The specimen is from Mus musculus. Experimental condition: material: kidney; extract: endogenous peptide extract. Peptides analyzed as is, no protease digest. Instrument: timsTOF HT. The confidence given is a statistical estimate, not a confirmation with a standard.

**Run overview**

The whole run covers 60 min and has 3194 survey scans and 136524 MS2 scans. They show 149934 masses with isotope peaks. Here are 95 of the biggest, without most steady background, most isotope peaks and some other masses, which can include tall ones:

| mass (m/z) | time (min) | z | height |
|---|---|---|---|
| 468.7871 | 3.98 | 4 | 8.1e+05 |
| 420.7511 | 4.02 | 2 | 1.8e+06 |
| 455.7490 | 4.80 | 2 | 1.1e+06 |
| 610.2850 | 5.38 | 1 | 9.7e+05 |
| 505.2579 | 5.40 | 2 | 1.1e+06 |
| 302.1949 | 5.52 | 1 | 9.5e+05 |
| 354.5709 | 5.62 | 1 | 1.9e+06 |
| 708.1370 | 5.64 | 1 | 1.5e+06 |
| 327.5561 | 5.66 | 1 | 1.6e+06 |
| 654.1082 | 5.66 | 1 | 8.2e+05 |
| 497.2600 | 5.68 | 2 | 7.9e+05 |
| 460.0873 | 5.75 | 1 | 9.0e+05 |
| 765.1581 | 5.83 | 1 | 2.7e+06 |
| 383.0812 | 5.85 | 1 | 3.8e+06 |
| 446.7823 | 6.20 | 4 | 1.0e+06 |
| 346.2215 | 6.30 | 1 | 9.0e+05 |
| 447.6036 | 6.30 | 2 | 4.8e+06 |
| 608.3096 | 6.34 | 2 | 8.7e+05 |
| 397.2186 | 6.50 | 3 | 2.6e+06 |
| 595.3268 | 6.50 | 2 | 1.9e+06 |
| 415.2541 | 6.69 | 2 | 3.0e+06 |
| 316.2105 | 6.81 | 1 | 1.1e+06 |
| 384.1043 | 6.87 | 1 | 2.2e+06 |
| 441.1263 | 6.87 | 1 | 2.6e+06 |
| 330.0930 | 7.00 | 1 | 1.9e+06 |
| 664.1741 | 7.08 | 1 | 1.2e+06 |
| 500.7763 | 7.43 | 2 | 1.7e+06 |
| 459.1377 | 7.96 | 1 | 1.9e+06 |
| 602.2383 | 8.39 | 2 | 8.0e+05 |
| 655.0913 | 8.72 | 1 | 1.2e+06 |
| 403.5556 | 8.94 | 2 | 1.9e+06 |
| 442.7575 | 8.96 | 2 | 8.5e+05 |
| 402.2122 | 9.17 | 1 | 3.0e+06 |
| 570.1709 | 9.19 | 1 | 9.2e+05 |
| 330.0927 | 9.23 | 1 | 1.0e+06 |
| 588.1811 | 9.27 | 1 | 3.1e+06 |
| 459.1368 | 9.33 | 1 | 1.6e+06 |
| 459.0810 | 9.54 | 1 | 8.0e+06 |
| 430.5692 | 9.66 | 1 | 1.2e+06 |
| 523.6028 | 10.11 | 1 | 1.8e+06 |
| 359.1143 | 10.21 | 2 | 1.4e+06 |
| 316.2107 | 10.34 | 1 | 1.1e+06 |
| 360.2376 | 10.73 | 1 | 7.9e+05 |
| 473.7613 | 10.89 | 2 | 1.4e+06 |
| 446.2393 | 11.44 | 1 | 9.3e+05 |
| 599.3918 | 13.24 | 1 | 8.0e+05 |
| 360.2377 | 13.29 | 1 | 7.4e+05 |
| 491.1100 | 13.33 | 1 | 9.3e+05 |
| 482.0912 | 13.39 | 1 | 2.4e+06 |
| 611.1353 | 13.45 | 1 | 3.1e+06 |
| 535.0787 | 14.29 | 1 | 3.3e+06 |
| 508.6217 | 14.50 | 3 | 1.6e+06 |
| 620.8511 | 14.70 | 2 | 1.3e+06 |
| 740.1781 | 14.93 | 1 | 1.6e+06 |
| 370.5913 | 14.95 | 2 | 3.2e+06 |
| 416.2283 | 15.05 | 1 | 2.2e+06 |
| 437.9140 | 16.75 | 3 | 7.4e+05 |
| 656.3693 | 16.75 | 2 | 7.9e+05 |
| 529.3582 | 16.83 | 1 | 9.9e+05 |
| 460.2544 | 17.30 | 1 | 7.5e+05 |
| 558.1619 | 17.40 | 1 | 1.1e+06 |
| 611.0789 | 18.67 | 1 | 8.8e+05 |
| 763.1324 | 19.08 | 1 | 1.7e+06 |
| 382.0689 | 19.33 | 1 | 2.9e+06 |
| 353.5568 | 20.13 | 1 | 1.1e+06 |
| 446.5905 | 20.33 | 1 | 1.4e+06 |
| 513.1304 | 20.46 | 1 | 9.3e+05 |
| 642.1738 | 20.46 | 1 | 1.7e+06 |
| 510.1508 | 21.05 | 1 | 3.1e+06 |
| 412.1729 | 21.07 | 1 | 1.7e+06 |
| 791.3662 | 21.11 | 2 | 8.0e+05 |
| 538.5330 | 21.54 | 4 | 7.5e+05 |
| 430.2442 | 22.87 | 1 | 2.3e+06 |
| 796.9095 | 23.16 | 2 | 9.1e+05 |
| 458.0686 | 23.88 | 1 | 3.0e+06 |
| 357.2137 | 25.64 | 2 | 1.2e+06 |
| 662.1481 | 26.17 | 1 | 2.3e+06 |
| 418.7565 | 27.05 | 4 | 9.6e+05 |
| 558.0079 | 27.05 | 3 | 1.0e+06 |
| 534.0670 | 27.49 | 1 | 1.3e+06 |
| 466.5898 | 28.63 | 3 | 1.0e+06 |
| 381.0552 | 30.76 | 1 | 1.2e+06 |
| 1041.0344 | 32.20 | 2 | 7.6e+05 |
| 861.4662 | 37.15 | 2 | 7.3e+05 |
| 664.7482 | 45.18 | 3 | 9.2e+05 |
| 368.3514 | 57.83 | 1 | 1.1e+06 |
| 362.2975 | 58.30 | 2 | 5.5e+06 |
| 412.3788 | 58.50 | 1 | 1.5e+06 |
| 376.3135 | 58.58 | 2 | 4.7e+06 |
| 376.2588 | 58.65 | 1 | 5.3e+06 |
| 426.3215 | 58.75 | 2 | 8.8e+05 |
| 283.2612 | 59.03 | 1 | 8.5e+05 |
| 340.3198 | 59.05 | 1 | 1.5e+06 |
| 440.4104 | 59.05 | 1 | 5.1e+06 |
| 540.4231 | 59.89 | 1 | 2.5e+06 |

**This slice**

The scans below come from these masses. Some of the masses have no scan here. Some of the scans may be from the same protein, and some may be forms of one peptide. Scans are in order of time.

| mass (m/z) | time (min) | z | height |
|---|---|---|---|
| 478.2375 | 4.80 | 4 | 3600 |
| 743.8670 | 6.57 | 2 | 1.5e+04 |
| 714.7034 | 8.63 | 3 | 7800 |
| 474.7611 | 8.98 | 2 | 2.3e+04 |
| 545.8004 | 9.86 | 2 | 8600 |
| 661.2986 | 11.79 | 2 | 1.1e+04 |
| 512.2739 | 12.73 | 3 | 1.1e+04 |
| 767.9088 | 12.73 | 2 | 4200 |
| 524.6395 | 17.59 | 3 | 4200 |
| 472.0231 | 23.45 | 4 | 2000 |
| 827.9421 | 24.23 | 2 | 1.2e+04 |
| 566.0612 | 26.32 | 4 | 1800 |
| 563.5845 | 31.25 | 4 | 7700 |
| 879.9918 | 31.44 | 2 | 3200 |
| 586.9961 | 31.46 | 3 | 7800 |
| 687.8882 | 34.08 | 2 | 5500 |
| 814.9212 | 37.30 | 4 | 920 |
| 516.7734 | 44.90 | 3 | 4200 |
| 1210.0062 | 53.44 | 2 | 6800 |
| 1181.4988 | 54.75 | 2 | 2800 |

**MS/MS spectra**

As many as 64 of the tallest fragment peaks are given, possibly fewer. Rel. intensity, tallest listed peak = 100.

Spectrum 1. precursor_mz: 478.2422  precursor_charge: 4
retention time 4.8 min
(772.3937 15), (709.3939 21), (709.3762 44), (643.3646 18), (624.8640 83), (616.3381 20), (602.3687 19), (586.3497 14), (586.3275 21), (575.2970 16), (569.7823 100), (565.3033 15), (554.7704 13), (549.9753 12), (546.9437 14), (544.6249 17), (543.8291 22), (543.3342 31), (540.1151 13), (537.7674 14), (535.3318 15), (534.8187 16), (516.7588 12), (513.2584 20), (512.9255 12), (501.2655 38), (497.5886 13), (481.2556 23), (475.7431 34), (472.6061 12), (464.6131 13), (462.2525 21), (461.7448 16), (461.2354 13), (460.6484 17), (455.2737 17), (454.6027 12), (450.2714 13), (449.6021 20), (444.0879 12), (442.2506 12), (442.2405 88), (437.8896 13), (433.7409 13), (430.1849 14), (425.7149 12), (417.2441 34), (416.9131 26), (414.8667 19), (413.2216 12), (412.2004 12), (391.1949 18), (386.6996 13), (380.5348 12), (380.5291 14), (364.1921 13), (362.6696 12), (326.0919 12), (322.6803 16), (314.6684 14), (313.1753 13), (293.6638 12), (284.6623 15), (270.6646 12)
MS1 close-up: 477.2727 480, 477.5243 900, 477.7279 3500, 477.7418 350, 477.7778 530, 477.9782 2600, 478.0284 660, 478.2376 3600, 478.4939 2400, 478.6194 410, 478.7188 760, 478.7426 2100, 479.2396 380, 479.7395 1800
Best match: no confident match

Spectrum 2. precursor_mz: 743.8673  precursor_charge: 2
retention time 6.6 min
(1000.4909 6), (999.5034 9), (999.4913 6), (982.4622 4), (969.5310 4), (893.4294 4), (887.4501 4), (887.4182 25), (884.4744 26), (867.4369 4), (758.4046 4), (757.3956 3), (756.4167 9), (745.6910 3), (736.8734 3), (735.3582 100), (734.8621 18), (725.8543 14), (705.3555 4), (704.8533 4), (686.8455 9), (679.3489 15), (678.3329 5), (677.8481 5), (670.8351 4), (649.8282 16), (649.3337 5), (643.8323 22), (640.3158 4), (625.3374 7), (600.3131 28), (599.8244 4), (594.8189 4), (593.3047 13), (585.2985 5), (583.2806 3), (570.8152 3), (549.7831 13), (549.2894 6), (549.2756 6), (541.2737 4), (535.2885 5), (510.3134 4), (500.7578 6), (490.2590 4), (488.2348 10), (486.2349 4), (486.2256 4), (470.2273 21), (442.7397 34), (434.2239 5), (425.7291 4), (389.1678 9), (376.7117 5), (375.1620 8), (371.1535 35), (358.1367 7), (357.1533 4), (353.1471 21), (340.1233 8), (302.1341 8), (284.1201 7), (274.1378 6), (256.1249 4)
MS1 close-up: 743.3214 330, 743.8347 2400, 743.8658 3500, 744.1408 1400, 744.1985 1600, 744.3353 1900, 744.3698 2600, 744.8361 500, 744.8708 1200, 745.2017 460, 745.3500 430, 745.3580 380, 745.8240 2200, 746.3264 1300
Best match: (+42.01)-SATSVDQRPKGQGN (99%)
Peak annotations:
prec-NH3++ 735.3582
b(4)-H2O 371.1535
y(8)++ 442.7397
y(6) 600.3131
y(8) 884.4744
b(8) 887.4182
y(12)++ 643.8323
b(5)-H2O 470.2273
prec-H2O++ 734.8621
y(13)++ 679.3489
y(10)++ 549.7831
y(11)++ 593.3047
b(5) 488.2348
b(4) 389.1678
y(7) 756.4167
b(3) 302.1341
y(4) 375.1620
y(4)-NH3 358.1367
b(3)-H2O 284.1201
y(9) M+1 1000.4909
y(9) 999.4913
a(3) 274.1378
b(12)++ 649.3337
b(11)++ 585.2985
b(13)++ 677.8481
y(8)-NH3++ 434.2239
QRPK internal 510.3134
y(8)-NH3 867.4369
y(10)-NH3++ 541.2737
b(12)-H2O++ 640.3158
y(5)-NH3 486.2349
y(13)-NH3++ 670.8351
y(9)-NH3 982.4622
y(4)-H2O 357.1533
y(6)-NH3 583.2806

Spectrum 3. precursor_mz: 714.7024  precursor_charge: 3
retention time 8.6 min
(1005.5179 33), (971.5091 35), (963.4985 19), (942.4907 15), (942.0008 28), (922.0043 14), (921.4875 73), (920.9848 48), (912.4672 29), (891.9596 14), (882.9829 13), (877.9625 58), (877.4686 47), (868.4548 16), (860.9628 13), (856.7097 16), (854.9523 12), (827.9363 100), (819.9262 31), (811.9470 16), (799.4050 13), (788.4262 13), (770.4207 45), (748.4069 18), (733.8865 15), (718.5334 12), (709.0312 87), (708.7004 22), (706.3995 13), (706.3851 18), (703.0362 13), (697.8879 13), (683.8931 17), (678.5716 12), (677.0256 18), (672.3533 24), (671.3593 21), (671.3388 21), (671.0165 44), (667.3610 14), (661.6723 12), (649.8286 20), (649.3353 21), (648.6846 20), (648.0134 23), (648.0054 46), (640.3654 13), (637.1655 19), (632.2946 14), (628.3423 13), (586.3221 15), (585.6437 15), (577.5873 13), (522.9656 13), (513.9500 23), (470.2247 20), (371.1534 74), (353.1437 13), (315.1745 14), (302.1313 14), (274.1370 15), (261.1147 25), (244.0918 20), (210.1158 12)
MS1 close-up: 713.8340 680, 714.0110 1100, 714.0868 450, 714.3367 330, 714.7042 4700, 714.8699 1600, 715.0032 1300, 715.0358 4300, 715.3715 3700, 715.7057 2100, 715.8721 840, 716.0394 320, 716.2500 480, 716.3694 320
Relative to scan 2, the neutral mass is about 655.37 Da heavier. Shared peaks include scan 2's b(3) and b(12)++. Shifted by that mass, divided by the ion's charge: scan 2's b(13)++ to 1005.5179 (b(19)++ here), y(8)++ to 770.4207 (y(14)++ here), y(10)++ to 877.4686 (y(16)++ here), y(11)++ to 920.9848 (y(17)++ here), y(12)++ to 971.5091 (y(18)++ here).
Best match: (+42.01)-SATSVDQRPKGQGNKVSVQN (99%)
Peak annotations:
y(15)++ 827.9363
prec-NH3+++ 709.0312
b(4)-H2O 371.1534
y(17)++ M+1 921.4875
y(16)++ M+1 877.9625
y(17)++ 920.9848
y(16)++ 877.4686
y(18)+++ 648.0054
y(14)++ 770.4207
y(18)++ 971.5091
b(19)++ 1005.5179
y(17)-NH3++ 912.4672
prec-H2O+++ 708.7004
b(12)++ 649.3353
y(2)-NH3 244.0918
b(5)-H2O 470.2247
y(13)++ 706.3851
y(16)-H2O++ 868.4548
a(3) 274.1370
b(17)++ 891.9596
b(3) 302.1313
y(7) 788.4262
y(12)++ 628.3423

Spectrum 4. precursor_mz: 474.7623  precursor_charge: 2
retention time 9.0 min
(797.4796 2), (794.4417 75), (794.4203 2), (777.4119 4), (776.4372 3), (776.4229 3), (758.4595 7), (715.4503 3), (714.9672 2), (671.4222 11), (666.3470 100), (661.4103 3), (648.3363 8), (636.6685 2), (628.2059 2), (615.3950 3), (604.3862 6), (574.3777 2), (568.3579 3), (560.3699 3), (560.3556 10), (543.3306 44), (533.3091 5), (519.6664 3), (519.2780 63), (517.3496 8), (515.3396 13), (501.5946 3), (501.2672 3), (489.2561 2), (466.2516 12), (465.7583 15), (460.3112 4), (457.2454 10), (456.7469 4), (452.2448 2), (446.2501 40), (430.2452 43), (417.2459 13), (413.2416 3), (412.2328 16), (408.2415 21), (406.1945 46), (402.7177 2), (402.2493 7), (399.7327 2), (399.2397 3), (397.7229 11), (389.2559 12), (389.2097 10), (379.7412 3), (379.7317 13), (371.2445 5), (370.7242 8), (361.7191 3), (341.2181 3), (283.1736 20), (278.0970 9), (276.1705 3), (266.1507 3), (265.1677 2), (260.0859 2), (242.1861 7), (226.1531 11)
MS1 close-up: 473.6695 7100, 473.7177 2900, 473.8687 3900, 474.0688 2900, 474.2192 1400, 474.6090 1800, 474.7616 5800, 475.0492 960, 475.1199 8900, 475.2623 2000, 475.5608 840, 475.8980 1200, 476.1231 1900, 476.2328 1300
Best match: GPKFLKSGD (99%)
Peak annotations:
y(6) 666.3470
y(7) 794.4417
y(5) 519.2780
y(4) 406.1945
b(5) 543.3306
b(4) 430.2452
y(8)++ 446.2501
b(8)++ 408.2415
b(3) 283.1736
b(4)-H2O 412.2328
prec-H2O++ 465.7583
b(7)++ 379.7317
KFL internal 389.2559
prec-NH3++ 466.2516
PK internal 226.1531
y(7)++ 397.7229
b(6) 671.4222
y(7)-NH3++ 389.2097
y(3) 278.0970
KFLK internal 517.3496
b(7)-H2O++ 370.7242
y(6)-H2O 648.3363
b(7) 758.4595
a(4) 402.2493
LK internal 242.1861
y(7)-NH3 777.4119
b(3)-NH3 266.1507
b(8)-H2O++ 399.2397
KF internal 276.1705
y(5)-H2O 501.2672
y(7)-H2O 776.4372
b(8)-H2O 797.4796
b(8)-NH3++ 399.7327
b(3)-H2O 265.1677
y(3)-H2O 260.0859

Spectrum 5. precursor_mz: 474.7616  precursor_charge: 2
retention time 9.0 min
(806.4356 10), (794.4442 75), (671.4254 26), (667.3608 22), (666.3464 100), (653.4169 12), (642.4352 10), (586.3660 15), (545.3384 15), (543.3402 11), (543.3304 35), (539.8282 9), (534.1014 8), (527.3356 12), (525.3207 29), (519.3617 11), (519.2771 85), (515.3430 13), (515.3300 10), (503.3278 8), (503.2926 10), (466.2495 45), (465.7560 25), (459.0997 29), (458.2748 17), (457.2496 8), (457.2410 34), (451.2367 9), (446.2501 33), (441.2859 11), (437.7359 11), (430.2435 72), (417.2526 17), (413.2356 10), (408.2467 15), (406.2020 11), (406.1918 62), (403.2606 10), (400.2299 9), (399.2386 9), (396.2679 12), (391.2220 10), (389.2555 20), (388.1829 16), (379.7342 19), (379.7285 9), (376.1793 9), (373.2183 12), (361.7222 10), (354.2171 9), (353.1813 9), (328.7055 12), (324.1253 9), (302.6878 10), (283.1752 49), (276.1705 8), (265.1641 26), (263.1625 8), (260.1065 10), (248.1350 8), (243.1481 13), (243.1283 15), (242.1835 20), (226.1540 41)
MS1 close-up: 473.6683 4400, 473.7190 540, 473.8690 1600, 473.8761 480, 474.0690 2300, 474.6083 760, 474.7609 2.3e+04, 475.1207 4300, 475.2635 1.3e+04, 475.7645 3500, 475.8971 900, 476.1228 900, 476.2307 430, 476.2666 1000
The same precursor as scan 4 and at about the same time. The peaks in common include scan 4's b(6), b(7)++, b(8)++, y(4), y(5), y(6), y(7) and y(8)++.
Best match: GPKFLKSGD (99%)
Peak annotations:
y(6) 666.3464
y(5) 519.2771
y(7) 794.4442
b(4) 430.2435
y(4) 406.1918
b(3) 283.1752
prec-NH3++ 466.2495
PK internal 226.1540
b(5) 543.3304
y(8)++ 446.2501
b(5)-H2O 525.3207
b(6) 671.4254
b(3)-H2O 265.1641
prec-H2O++ 465.7560
KFL internal 389.2555
b(7)++ 379.7342
y(4)-H2O 388.1829
b(8)++ 408.2467
b(6)-H2O 653.4169
y(8)-NH3++ 437.7359
b(8)-H2O++ 399.2386
b(5)-H2O++ 263.1625
KF internal 276.1705

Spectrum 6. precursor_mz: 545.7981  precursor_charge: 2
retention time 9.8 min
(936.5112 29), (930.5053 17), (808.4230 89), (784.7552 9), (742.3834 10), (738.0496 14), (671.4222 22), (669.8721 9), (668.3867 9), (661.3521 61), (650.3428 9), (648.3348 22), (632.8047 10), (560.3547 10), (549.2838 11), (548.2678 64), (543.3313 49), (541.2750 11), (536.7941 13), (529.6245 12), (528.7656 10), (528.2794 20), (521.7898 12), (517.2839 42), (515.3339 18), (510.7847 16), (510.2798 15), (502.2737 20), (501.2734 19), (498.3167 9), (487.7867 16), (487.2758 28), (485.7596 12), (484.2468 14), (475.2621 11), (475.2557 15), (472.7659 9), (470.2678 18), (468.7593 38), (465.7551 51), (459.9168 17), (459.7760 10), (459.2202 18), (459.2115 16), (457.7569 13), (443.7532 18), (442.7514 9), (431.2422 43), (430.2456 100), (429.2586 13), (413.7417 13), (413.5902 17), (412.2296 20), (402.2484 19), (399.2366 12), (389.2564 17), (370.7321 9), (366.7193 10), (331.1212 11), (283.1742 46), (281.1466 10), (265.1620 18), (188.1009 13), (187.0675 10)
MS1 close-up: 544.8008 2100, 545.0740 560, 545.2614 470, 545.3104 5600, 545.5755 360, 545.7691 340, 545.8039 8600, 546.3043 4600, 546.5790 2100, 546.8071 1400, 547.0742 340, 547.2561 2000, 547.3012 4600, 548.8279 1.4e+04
Compared with scan 4, the neutral mass is about 142.07 Da heavier. Recurring here: scan 4's b(3), b(4), b(5) and b(6). Moved by the same mass, divided by the ion's charge: that scan's y(4) to 548.2678 (y(6) here), y(5) to 661.3521 (y(7) here), y(6) to 808.4230 (y(8) here), y(7) to 936.5112 (y(9) here), y(7)++ to 468.7593 (y(9)++ here).
Best match: GPKFLKSGDAA (99%)
Peak annotations:
b(4) 430.2456
y(8) 808.4230
y(6) 548.2678
y(7) 661.3521
b(9)++ 465.7551
b(5) 543.3313
b(3) 283.1742
y(10)++ 517.2839
y(9)++ 468.7593
y(9) 936.5112
b(6) 671.4222
b(4)-H2O 412.2296
a(4) 402.2484
b(10)++ 501.2734
b(3)-H2O 265.1620
a(5) 515.3339
b(9) 930.5053
KFL internal 389.2564
prec-H2O++ 536.7941
b(8)-H2O++ 399.2366
b(7)-H2O++ 370.7321

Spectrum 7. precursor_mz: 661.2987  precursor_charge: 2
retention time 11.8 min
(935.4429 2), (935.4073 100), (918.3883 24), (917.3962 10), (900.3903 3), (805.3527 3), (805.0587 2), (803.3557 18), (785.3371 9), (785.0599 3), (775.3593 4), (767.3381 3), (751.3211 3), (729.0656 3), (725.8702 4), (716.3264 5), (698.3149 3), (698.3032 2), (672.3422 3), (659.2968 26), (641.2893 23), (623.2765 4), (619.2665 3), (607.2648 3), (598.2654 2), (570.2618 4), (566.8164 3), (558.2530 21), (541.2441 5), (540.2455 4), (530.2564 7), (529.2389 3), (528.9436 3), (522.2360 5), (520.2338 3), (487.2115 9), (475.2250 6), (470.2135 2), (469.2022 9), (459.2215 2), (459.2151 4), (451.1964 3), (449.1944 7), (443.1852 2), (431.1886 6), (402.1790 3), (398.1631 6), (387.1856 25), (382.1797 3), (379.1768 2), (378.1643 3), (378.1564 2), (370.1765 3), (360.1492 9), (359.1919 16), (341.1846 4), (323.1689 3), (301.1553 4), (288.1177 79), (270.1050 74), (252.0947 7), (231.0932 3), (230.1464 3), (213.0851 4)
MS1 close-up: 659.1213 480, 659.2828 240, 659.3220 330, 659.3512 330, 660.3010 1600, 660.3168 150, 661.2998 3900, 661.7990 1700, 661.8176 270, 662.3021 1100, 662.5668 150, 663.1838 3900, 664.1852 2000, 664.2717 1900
Best match: (+42.01)-STGVPSGSSAATGSN (99%)
Peak annotations:
y(11) 935.4073
b(3) 288.1177
b(3)-H2O 270.1050
b(4) 387.1856
y(11)-NH3 918.3883
a(4) 359.1919
y(11)-H2O 917.3962
PSGSSA internal 487.2115
y(4)-H2O 360.1492
y(5) 449.1944
y(5)-H2O 431.1886
b(2)-H2O 213.0851
b(2) 231.0932
y(7) 607.2648
y(4) 378.1643
y(6) 520.2338
y(9) 751.3211

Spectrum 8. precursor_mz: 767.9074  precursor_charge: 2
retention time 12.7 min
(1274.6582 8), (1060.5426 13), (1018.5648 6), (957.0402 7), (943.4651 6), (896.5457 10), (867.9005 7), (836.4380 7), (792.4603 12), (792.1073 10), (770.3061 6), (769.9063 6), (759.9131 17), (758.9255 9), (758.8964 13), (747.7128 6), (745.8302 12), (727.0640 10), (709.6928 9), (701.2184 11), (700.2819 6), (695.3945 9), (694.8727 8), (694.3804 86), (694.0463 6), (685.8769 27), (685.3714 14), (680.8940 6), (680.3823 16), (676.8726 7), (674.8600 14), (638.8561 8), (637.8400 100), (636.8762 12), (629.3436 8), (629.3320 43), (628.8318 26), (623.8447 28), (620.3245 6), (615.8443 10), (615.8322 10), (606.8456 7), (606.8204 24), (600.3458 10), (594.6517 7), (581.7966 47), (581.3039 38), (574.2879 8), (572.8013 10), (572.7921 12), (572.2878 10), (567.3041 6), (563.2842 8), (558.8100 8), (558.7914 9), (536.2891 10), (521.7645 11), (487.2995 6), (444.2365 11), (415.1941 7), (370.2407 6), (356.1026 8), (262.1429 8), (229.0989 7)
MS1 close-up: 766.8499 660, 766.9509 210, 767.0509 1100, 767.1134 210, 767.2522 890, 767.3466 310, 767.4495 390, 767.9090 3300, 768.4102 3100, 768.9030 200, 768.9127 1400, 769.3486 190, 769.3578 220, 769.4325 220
Best match: VTRKDGSASGTTLLE (90%)
Peak annotations:
b(13)++ 637.8400
b(14)++ 694.3804
b(13)-NH3++ 629.3320
b(12)++ 581.3039
b(14)-NH3++ 685.8769
b(13)-H2O++ 628.8318
b(14)-H2O++ 685.3714
prec-H2O++ 758.8964
b(11) 1060.5426
b(12)-NH3++ 572.7921
b(11)-H2O++ 521.7645
b(12)-H2O++ 572.2878
b(5) 600.3458
b(13) 1274.6582

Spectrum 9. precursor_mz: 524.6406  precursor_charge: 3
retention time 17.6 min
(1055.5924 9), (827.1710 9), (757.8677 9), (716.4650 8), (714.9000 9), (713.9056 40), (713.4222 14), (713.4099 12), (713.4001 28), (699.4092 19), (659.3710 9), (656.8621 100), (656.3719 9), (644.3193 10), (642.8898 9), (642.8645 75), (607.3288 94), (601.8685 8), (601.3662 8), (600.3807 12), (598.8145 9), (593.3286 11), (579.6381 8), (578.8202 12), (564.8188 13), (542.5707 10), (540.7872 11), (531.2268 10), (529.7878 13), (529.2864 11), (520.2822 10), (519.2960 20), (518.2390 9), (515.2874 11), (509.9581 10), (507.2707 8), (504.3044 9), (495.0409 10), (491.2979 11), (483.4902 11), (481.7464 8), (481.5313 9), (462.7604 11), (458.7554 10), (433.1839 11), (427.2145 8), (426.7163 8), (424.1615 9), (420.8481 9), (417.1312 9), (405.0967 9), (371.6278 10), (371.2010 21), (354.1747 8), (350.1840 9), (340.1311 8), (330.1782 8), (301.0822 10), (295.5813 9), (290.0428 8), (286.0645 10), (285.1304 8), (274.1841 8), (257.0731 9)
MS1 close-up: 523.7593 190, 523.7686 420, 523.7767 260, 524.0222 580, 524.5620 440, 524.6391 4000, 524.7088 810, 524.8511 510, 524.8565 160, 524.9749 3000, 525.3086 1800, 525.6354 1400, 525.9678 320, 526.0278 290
Best match: VRDMRQTVAVGVIK (90%)
Peak annotations:
b(12)++ 656.8621
b(11)++ 607.3288
b(13)++ M+1 713.9056
b(13)++ 713.4001
b(3) 371.2010
b(9)++ M+1 529.7878
b(10)++ 578.8202
b(9)++ 529.2864
b(9)-H2O++ 520.2822
b(11)-NH3++ 598.8145
y(11)++ 601.3662
y(11)++ M+1 601.8685
b(3)-NH3 354.1747

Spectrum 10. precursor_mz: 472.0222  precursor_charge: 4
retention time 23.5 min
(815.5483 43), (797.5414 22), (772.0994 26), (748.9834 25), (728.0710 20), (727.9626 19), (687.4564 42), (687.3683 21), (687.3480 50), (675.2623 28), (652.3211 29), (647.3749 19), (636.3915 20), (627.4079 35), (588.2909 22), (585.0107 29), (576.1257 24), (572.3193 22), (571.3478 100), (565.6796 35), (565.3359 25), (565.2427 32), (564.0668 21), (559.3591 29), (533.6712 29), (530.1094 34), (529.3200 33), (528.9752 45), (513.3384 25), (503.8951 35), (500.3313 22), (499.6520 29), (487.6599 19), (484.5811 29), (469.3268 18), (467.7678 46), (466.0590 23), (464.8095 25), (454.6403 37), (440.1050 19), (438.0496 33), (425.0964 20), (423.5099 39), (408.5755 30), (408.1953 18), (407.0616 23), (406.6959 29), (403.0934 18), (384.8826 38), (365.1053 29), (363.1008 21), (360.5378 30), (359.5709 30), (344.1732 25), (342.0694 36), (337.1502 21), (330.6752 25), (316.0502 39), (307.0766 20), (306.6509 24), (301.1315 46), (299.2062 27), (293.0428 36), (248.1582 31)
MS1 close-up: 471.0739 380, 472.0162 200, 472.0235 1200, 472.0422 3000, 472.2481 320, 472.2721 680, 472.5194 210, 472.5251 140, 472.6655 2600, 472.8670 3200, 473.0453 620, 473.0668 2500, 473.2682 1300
Best match: (+42.01)-MDTSRVQPIKLARVTK (60%); another sequence or form (40%)
Peak annotations:
y(15)+++ 571.3478
prec-NH3++++ 467.7678
y(7) 815.5483
y(6) 687.4564
y(2) 248.1582
y(8)++ 464.8095
y(9)++ 513.3384
y(7)-H2O 797.5414

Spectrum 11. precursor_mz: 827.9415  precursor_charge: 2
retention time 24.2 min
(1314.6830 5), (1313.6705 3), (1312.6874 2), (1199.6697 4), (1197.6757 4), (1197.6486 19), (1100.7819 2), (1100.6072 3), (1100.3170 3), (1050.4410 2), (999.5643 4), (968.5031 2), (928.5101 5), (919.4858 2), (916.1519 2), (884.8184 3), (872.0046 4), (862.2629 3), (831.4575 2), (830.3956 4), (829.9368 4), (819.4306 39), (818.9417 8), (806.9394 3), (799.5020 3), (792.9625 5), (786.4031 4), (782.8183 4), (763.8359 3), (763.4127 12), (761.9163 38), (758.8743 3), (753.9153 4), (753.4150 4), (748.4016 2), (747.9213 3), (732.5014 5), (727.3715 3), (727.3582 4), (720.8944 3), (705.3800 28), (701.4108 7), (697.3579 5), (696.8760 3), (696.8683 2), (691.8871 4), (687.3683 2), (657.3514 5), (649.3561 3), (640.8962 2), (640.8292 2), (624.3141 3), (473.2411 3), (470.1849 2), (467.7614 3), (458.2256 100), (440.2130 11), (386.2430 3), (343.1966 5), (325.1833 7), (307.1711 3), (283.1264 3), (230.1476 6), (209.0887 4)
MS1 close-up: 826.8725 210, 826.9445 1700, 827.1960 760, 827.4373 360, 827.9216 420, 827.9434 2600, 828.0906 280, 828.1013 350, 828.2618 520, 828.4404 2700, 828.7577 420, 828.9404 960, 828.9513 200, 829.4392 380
Best match: (+42.01)-ATKDPTAVERANLLN (99%)
Peak annotations:
b(4) 458.2256
prec-NH3++ 819.4306
b(14)++ 761.9163
b(13)++ 705.3800
y(11) 1197.6486
b(4)-H2O 440.2130
prec-H2O++ 818.9417
b(3)-H2O 325.1833
b(3) 343.1966
y(8) 928.5101
b(7) 727.3582
y(9) 999.5643
b(14)-NH3++ M+1 753.9153
b(14)-NH3++ 753.4150
y(13)++ 720.8944
y(10) 1100.6072
y(12) 1312.6874
b(13)-NH3++ 696.8683

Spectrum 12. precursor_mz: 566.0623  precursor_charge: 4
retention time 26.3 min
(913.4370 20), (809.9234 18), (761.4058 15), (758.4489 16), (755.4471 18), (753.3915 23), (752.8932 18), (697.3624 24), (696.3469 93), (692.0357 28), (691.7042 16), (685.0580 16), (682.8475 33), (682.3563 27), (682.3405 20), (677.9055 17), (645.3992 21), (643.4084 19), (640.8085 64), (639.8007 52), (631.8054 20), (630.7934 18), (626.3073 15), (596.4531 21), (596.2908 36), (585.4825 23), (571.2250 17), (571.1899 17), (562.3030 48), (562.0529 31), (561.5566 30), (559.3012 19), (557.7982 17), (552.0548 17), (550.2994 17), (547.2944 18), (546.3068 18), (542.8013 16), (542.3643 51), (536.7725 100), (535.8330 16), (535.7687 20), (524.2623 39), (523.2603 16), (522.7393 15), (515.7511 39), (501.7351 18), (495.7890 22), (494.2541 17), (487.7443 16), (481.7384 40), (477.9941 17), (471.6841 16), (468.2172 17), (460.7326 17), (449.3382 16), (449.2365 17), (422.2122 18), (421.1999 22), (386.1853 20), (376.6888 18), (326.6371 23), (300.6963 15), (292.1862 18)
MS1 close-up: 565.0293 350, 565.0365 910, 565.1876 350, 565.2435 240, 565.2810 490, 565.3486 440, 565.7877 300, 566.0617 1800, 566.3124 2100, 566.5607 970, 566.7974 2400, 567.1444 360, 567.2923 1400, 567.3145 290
Best match: QADRRQSMAFSILNTPKKLG (90%)
Peak annotations:
b(12)++ 696.3469
b(11)++ 639.8007
y(5) 542.3643
b(10)++ 596.2908
prec-H2O++++ 561.5566
b(18)+++ M+1 692.0357
b(13)++ M+1 753.3915
y(6) 643.4084
b(13)++ 752.8932
b(14)++ 809.9234
b(11)-H2O++ 630.7934
b(18)+++ 691.7042
y(10)++ 535.8330

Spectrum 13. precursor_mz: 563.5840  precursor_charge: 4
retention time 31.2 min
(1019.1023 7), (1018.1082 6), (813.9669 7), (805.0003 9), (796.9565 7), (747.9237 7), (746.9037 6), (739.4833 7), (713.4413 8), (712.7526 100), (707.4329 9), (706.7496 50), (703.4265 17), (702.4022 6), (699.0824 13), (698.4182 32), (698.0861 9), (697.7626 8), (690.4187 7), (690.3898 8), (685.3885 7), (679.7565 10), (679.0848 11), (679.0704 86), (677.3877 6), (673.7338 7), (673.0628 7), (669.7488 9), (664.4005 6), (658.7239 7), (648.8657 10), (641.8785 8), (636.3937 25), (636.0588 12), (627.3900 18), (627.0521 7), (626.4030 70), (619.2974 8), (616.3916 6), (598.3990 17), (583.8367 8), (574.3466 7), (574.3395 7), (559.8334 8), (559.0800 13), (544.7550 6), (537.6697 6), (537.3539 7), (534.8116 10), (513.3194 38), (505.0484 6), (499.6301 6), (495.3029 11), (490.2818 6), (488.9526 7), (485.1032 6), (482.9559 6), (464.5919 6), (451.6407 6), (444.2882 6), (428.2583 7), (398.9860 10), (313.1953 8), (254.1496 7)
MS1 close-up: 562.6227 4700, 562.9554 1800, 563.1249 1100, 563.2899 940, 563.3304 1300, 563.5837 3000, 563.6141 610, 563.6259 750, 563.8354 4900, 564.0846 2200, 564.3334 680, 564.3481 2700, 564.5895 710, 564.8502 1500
Best match: RGVLSLIDTLKQKRPVTETP (90%)
Peak annotations:
b(19)+++ 712.7526
b(18)+++ 679.0704
b(6) 626.4030
b(5) 513.3194
b(17)+++ M+1 636.3937
prec-H2O++++ 559.0800
y(19)+++ 699.0824
b(17)+++ 636.0588
b(5)-H2O 495.3029
b(14)++ 805.0003
y(10)-NH3++ 583.8367
b(3) 313.1953
y(13)-H2O++ 747.9237
b(7) 739.4833
b(18)++ 1018.1082

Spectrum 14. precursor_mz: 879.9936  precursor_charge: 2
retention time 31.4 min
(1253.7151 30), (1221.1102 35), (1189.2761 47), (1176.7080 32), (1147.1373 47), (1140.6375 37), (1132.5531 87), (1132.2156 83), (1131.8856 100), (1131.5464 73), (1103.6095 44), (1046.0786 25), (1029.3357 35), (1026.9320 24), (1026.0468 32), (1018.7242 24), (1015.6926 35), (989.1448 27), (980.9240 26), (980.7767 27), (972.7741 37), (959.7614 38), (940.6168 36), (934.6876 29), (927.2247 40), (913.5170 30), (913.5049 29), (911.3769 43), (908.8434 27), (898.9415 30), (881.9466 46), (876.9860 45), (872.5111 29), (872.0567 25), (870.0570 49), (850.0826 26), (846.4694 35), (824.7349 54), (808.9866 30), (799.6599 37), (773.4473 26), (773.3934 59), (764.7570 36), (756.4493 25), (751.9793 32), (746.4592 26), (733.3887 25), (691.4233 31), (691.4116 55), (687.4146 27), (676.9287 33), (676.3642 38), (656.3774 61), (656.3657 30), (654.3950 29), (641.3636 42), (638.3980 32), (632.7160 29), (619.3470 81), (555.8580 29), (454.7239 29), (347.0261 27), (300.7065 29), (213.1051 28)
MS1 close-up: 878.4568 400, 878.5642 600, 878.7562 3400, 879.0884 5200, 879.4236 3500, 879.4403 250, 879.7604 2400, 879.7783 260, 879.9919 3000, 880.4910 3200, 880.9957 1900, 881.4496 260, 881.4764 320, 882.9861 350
Best match: DVYKIGGIGTVPVGRVE (90%)
Peak annotations:
b(5) 619.3470
y(6) 656.3774
y(14)++ 691.4116
b(11) 1103.6095
b(13)-H2O++ 641.3636
b(6) 676.3642
y(12) 1140.6375
b(8) 846.4694
y(13) 1253.7151
y(9) 913.5049
b(7) 733.3887

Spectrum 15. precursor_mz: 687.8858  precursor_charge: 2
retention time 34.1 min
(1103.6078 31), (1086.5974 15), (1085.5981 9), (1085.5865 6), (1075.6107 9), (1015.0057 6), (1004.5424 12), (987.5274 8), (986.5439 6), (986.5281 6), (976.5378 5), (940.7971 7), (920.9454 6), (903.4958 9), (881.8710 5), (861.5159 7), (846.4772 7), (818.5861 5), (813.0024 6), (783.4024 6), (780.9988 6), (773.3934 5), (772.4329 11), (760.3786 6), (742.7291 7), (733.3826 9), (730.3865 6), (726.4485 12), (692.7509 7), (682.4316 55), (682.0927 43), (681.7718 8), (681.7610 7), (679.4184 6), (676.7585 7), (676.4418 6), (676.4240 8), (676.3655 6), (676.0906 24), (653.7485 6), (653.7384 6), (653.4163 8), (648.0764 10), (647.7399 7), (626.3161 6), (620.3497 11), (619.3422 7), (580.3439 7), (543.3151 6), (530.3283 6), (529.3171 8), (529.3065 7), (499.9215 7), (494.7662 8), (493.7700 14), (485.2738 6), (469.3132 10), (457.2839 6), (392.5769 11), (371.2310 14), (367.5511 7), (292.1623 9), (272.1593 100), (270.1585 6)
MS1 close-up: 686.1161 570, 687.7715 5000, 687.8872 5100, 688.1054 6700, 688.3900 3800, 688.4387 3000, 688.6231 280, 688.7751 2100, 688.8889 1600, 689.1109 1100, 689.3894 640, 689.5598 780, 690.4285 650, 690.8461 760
Against scan 14, the neutral mass is about 384.22 Da lighter. Recurring here: that scan's b(5), b(6), b(7), b(8) and b(11). Moved by the same mass: scan 14's y(6) to 272.1593 (y(3) here).
Best match: DVYKIGGIGTVPVG (99%)
Peak annotations:
y(3) 272.1593
b(11) 1103.6078
b(11)-NH3 1086.5974
b(10)-H2O++ 493.7700
y(4) 371.2310
b(10) 1004.5424
b(11)-H2O 1085.5981
b(9) 903.4958
b(7) 733.3826
a(11) 1075.6107
b(10)-NH3 987.5274
b(8) 846.4772
y(6) 529.3065
b(5) 619.3422
b(6) 676.3655
b(10)-H2O 986.5281

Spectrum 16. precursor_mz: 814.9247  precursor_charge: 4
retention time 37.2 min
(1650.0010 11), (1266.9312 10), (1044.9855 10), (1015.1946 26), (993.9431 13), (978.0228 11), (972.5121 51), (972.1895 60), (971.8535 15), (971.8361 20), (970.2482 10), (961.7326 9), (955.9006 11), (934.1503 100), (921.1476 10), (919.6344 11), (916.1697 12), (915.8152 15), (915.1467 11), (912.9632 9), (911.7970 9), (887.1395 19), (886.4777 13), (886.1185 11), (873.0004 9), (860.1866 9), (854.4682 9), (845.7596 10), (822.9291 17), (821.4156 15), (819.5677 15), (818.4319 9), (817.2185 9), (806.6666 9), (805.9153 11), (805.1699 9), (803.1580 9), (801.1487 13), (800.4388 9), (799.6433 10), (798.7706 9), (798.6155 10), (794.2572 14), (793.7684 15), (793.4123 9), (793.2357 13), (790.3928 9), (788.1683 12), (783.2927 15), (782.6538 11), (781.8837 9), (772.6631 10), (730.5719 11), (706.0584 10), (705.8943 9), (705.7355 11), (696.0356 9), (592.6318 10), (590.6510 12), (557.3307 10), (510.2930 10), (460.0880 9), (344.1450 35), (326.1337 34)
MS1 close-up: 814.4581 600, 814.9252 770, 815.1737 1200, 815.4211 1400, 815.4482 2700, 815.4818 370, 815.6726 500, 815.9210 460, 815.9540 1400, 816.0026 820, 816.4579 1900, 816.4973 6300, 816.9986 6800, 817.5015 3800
Best match: none found

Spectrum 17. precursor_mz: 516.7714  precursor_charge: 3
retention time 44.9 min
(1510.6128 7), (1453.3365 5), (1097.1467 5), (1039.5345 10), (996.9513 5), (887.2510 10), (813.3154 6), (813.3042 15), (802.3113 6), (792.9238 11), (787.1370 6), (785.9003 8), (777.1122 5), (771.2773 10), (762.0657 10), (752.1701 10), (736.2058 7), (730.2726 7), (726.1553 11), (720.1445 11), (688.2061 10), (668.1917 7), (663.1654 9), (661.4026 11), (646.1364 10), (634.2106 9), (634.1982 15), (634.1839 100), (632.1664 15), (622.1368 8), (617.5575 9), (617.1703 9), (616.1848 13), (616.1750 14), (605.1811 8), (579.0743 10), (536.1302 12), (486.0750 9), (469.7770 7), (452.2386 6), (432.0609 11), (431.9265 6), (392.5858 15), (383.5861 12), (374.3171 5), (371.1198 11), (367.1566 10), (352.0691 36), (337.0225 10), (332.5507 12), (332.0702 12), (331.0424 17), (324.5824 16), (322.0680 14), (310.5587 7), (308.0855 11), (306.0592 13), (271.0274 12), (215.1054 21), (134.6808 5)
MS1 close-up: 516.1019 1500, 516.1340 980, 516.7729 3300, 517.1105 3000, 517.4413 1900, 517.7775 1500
Best match: unknown

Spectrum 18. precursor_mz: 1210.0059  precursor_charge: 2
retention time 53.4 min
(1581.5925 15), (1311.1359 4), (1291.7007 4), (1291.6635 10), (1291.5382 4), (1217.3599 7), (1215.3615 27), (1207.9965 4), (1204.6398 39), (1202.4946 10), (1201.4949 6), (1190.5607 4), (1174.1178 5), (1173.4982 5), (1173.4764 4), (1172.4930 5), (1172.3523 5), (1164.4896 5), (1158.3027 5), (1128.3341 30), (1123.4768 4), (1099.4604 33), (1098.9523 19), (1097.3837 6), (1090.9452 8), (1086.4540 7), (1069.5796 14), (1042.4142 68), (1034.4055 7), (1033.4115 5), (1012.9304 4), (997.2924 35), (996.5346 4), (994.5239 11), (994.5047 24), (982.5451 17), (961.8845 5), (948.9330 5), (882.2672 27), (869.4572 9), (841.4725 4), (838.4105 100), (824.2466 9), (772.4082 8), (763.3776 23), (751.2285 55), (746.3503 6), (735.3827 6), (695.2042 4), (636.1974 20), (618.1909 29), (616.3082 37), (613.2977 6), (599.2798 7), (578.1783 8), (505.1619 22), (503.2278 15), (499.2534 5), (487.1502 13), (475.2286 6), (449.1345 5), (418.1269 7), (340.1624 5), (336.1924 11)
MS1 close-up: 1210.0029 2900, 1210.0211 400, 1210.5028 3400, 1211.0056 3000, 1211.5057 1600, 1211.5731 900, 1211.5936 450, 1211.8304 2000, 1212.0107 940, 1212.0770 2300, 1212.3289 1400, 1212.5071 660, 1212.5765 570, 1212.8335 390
Best match: (+42.01)-MEDSMDMDMSPLRPQNYLFG (99%)
Peak annotations:
y(7) 838.4105
b(17)++ 1042.4142
b(6) 751.2285
y(10) 1204.6398
PQNYL internal 616.3082
b(8) 997.2924
b(18)++ M+1 1099.4604
b(9) 1128.3341
b(5)-H2O 618.1909
b(7) 882.2672
b(10) 1215.3615
y(8) 994.5047
PQNYLF internal 763.3776
b(4) 505.1619
b(5) 636.1974
b(18)++ 1098.9523
b(13) 1581.5925
b(4)-H2O 487.1502
y(3) 336.1924
y(11) 1291.6635
b(3) 418.1269
prec-NH3++ 1201.4949
y(5) 613.2977
PQN internal 340.1624
b(17)-H2O++ 1033.4115
y(4) 499.2534
b(19)++ 1172.4930
DSMD internal 449.1345
y(16)-H2O++ 948.9330
y(19)++ 1123.4768

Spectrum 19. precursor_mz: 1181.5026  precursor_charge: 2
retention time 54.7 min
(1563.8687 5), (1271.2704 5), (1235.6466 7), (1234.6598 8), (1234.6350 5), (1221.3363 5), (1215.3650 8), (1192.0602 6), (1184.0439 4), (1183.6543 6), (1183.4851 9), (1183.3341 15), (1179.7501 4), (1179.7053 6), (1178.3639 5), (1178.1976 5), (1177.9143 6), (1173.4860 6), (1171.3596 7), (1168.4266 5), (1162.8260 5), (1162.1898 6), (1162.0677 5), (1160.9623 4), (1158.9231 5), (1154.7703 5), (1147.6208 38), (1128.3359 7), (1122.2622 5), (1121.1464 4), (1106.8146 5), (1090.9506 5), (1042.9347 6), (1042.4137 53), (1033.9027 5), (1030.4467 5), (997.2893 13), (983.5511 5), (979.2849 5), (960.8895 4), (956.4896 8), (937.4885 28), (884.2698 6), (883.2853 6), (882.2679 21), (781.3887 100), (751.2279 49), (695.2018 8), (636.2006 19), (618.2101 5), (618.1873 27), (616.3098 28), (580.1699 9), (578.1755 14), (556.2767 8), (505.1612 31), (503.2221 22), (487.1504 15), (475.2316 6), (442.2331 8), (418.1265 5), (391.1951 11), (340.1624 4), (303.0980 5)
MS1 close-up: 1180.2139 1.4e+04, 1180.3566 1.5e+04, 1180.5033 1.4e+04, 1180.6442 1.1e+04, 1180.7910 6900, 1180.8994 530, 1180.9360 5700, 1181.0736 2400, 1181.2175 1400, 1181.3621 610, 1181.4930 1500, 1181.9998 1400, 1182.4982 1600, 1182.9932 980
Against scan 18, the neutral mass is about 57.01 Da lighter. Shared peaks include that scan's b(4), b(5), b(6), b(7), b(8), b(9), b(10) and b(17)++. Shifted by that mass: scan 18's y(7) to 781.3887 (y(6) here), y(8) to 937.4885 (y(7) here), y(10) to 1147.6208 (y(9) here), y(11) to 1234.6598 (y(10) here).
Best match: (+42.01)-MEDSMDMDMSPLRPQNYLF (99%)
Peak annotations:
y(6) 781.3887
b(17)++ 1042.4137
b(6) 751.2279
y(9) 1147.6208
b(4) 505.1612
PQNYL internal 616.3098
y(7) 937.4885
b(5)-H2O 618.1873
PQNY internal 503.2221
b(7) 882.2679
b(5) 636.2006
b(4)-H2O 487.1504
b(8) 997.2893
NYL internal 391.1951
y(4) 556.2767
y(10) 1234.6598
b(10) 1215.3650
y(3) 442.2331
b(9) 1128.3359
y(17)++ 1030.4467
b(8)-H2O 979.2849
b(3) 418.1265
b(2) 303.0980
b(17)-NH3++ 1033.9027
b(16)++ 960.8895
PQN internal 340.1624

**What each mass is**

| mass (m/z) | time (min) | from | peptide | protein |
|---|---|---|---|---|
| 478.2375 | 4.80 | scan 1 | unknown | - |
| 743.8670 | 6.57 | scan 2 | (+42.01)-SATSVDQRPKGQGN | Ythdf3 |
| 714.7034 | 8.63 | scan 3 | (+42.01)-SATSVDQRPKGQGNKVSVQN | Ythdf3 |
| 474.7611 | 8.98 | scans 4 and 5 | GPKFLKSGD | Eef1a1 |
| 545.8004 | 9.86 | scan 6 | GPKFLKSGDAA | Eef1a1 |
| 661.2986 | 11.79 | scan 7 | (+42.01)-STGVPSGSSAATGSN | Vamp3 |
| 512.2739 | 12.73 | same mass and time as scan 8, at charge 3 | VTRKDGSASGTTLLE | Eef1a1 |
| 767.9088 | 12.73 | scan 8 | VTRKDGSASGTTLLE | Eef1a1 |
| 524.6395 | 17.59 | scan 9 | VRDMRQTVAVGVIK | Eef1a1 (or a close relative) |
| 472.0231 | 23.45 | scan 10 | (+42.01)-MDTSRVQPIKLARVTK (uncertain) | Rps28, if the peptide is right |
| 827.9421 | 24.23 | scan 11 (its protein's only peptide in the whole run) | (+42.01)-ATKDPTAVERANLLN | Rufy2 (rests on one peptide) |
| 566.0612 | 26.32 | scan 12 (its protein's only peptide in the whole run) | QADRRQSMAFSILNTPKKLG | Numa1 (rests on one peptide) |
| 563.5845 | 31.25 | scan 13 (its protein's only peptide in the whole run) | RGVLSLIDTLKQKRPVTETP | Apbb2 (rests on one peptide) |
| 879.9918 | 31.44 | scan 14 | DVYKIGGIGTVPVGRVE | Eef1a1 (or a close relative) |
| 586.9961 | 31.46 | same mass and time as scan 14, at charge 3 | DVYKIGGIGTVPVGRVE | Eef1a1 (or a close relative) |
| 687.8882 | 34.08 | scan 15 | DVYKIGGIGTVPVG | Eef1a1 (or a close relative) |
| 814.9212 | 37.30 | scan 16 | unknown | - |
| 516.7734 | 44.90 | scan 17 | unknown | - |
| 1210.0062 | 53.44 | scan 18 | (+42.01)-MEDSMDMDMSPLRPQNYLFG | Npm1 |
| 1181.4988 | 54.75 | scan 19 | (+42.01)-MEDSMDMDMSPLRPQNYLF | Npm1 |

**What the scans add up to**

- Scans 2 and 3: 2 peptides of YTH domain-containing family protein 3 (Ythdf3, Q8BYK6). These scans cover residues 2-21 of its 585 residues.
- Scans 4, 5, 6, 8, 9, 14 and 15: 6 peptides of Elongation factor 1-alpha 1 (Eef1a1, P10126). These scans cover residues 216-230, 252-268, 390-400 and 426-439 of its 462 residues. 3 of the peptides could also come from a close relative.
- Scans 18 and 19: 2 peptides of Nucleophosmin (Npm1, Q61937). These scans cover residues 1-20 of its 292 residues.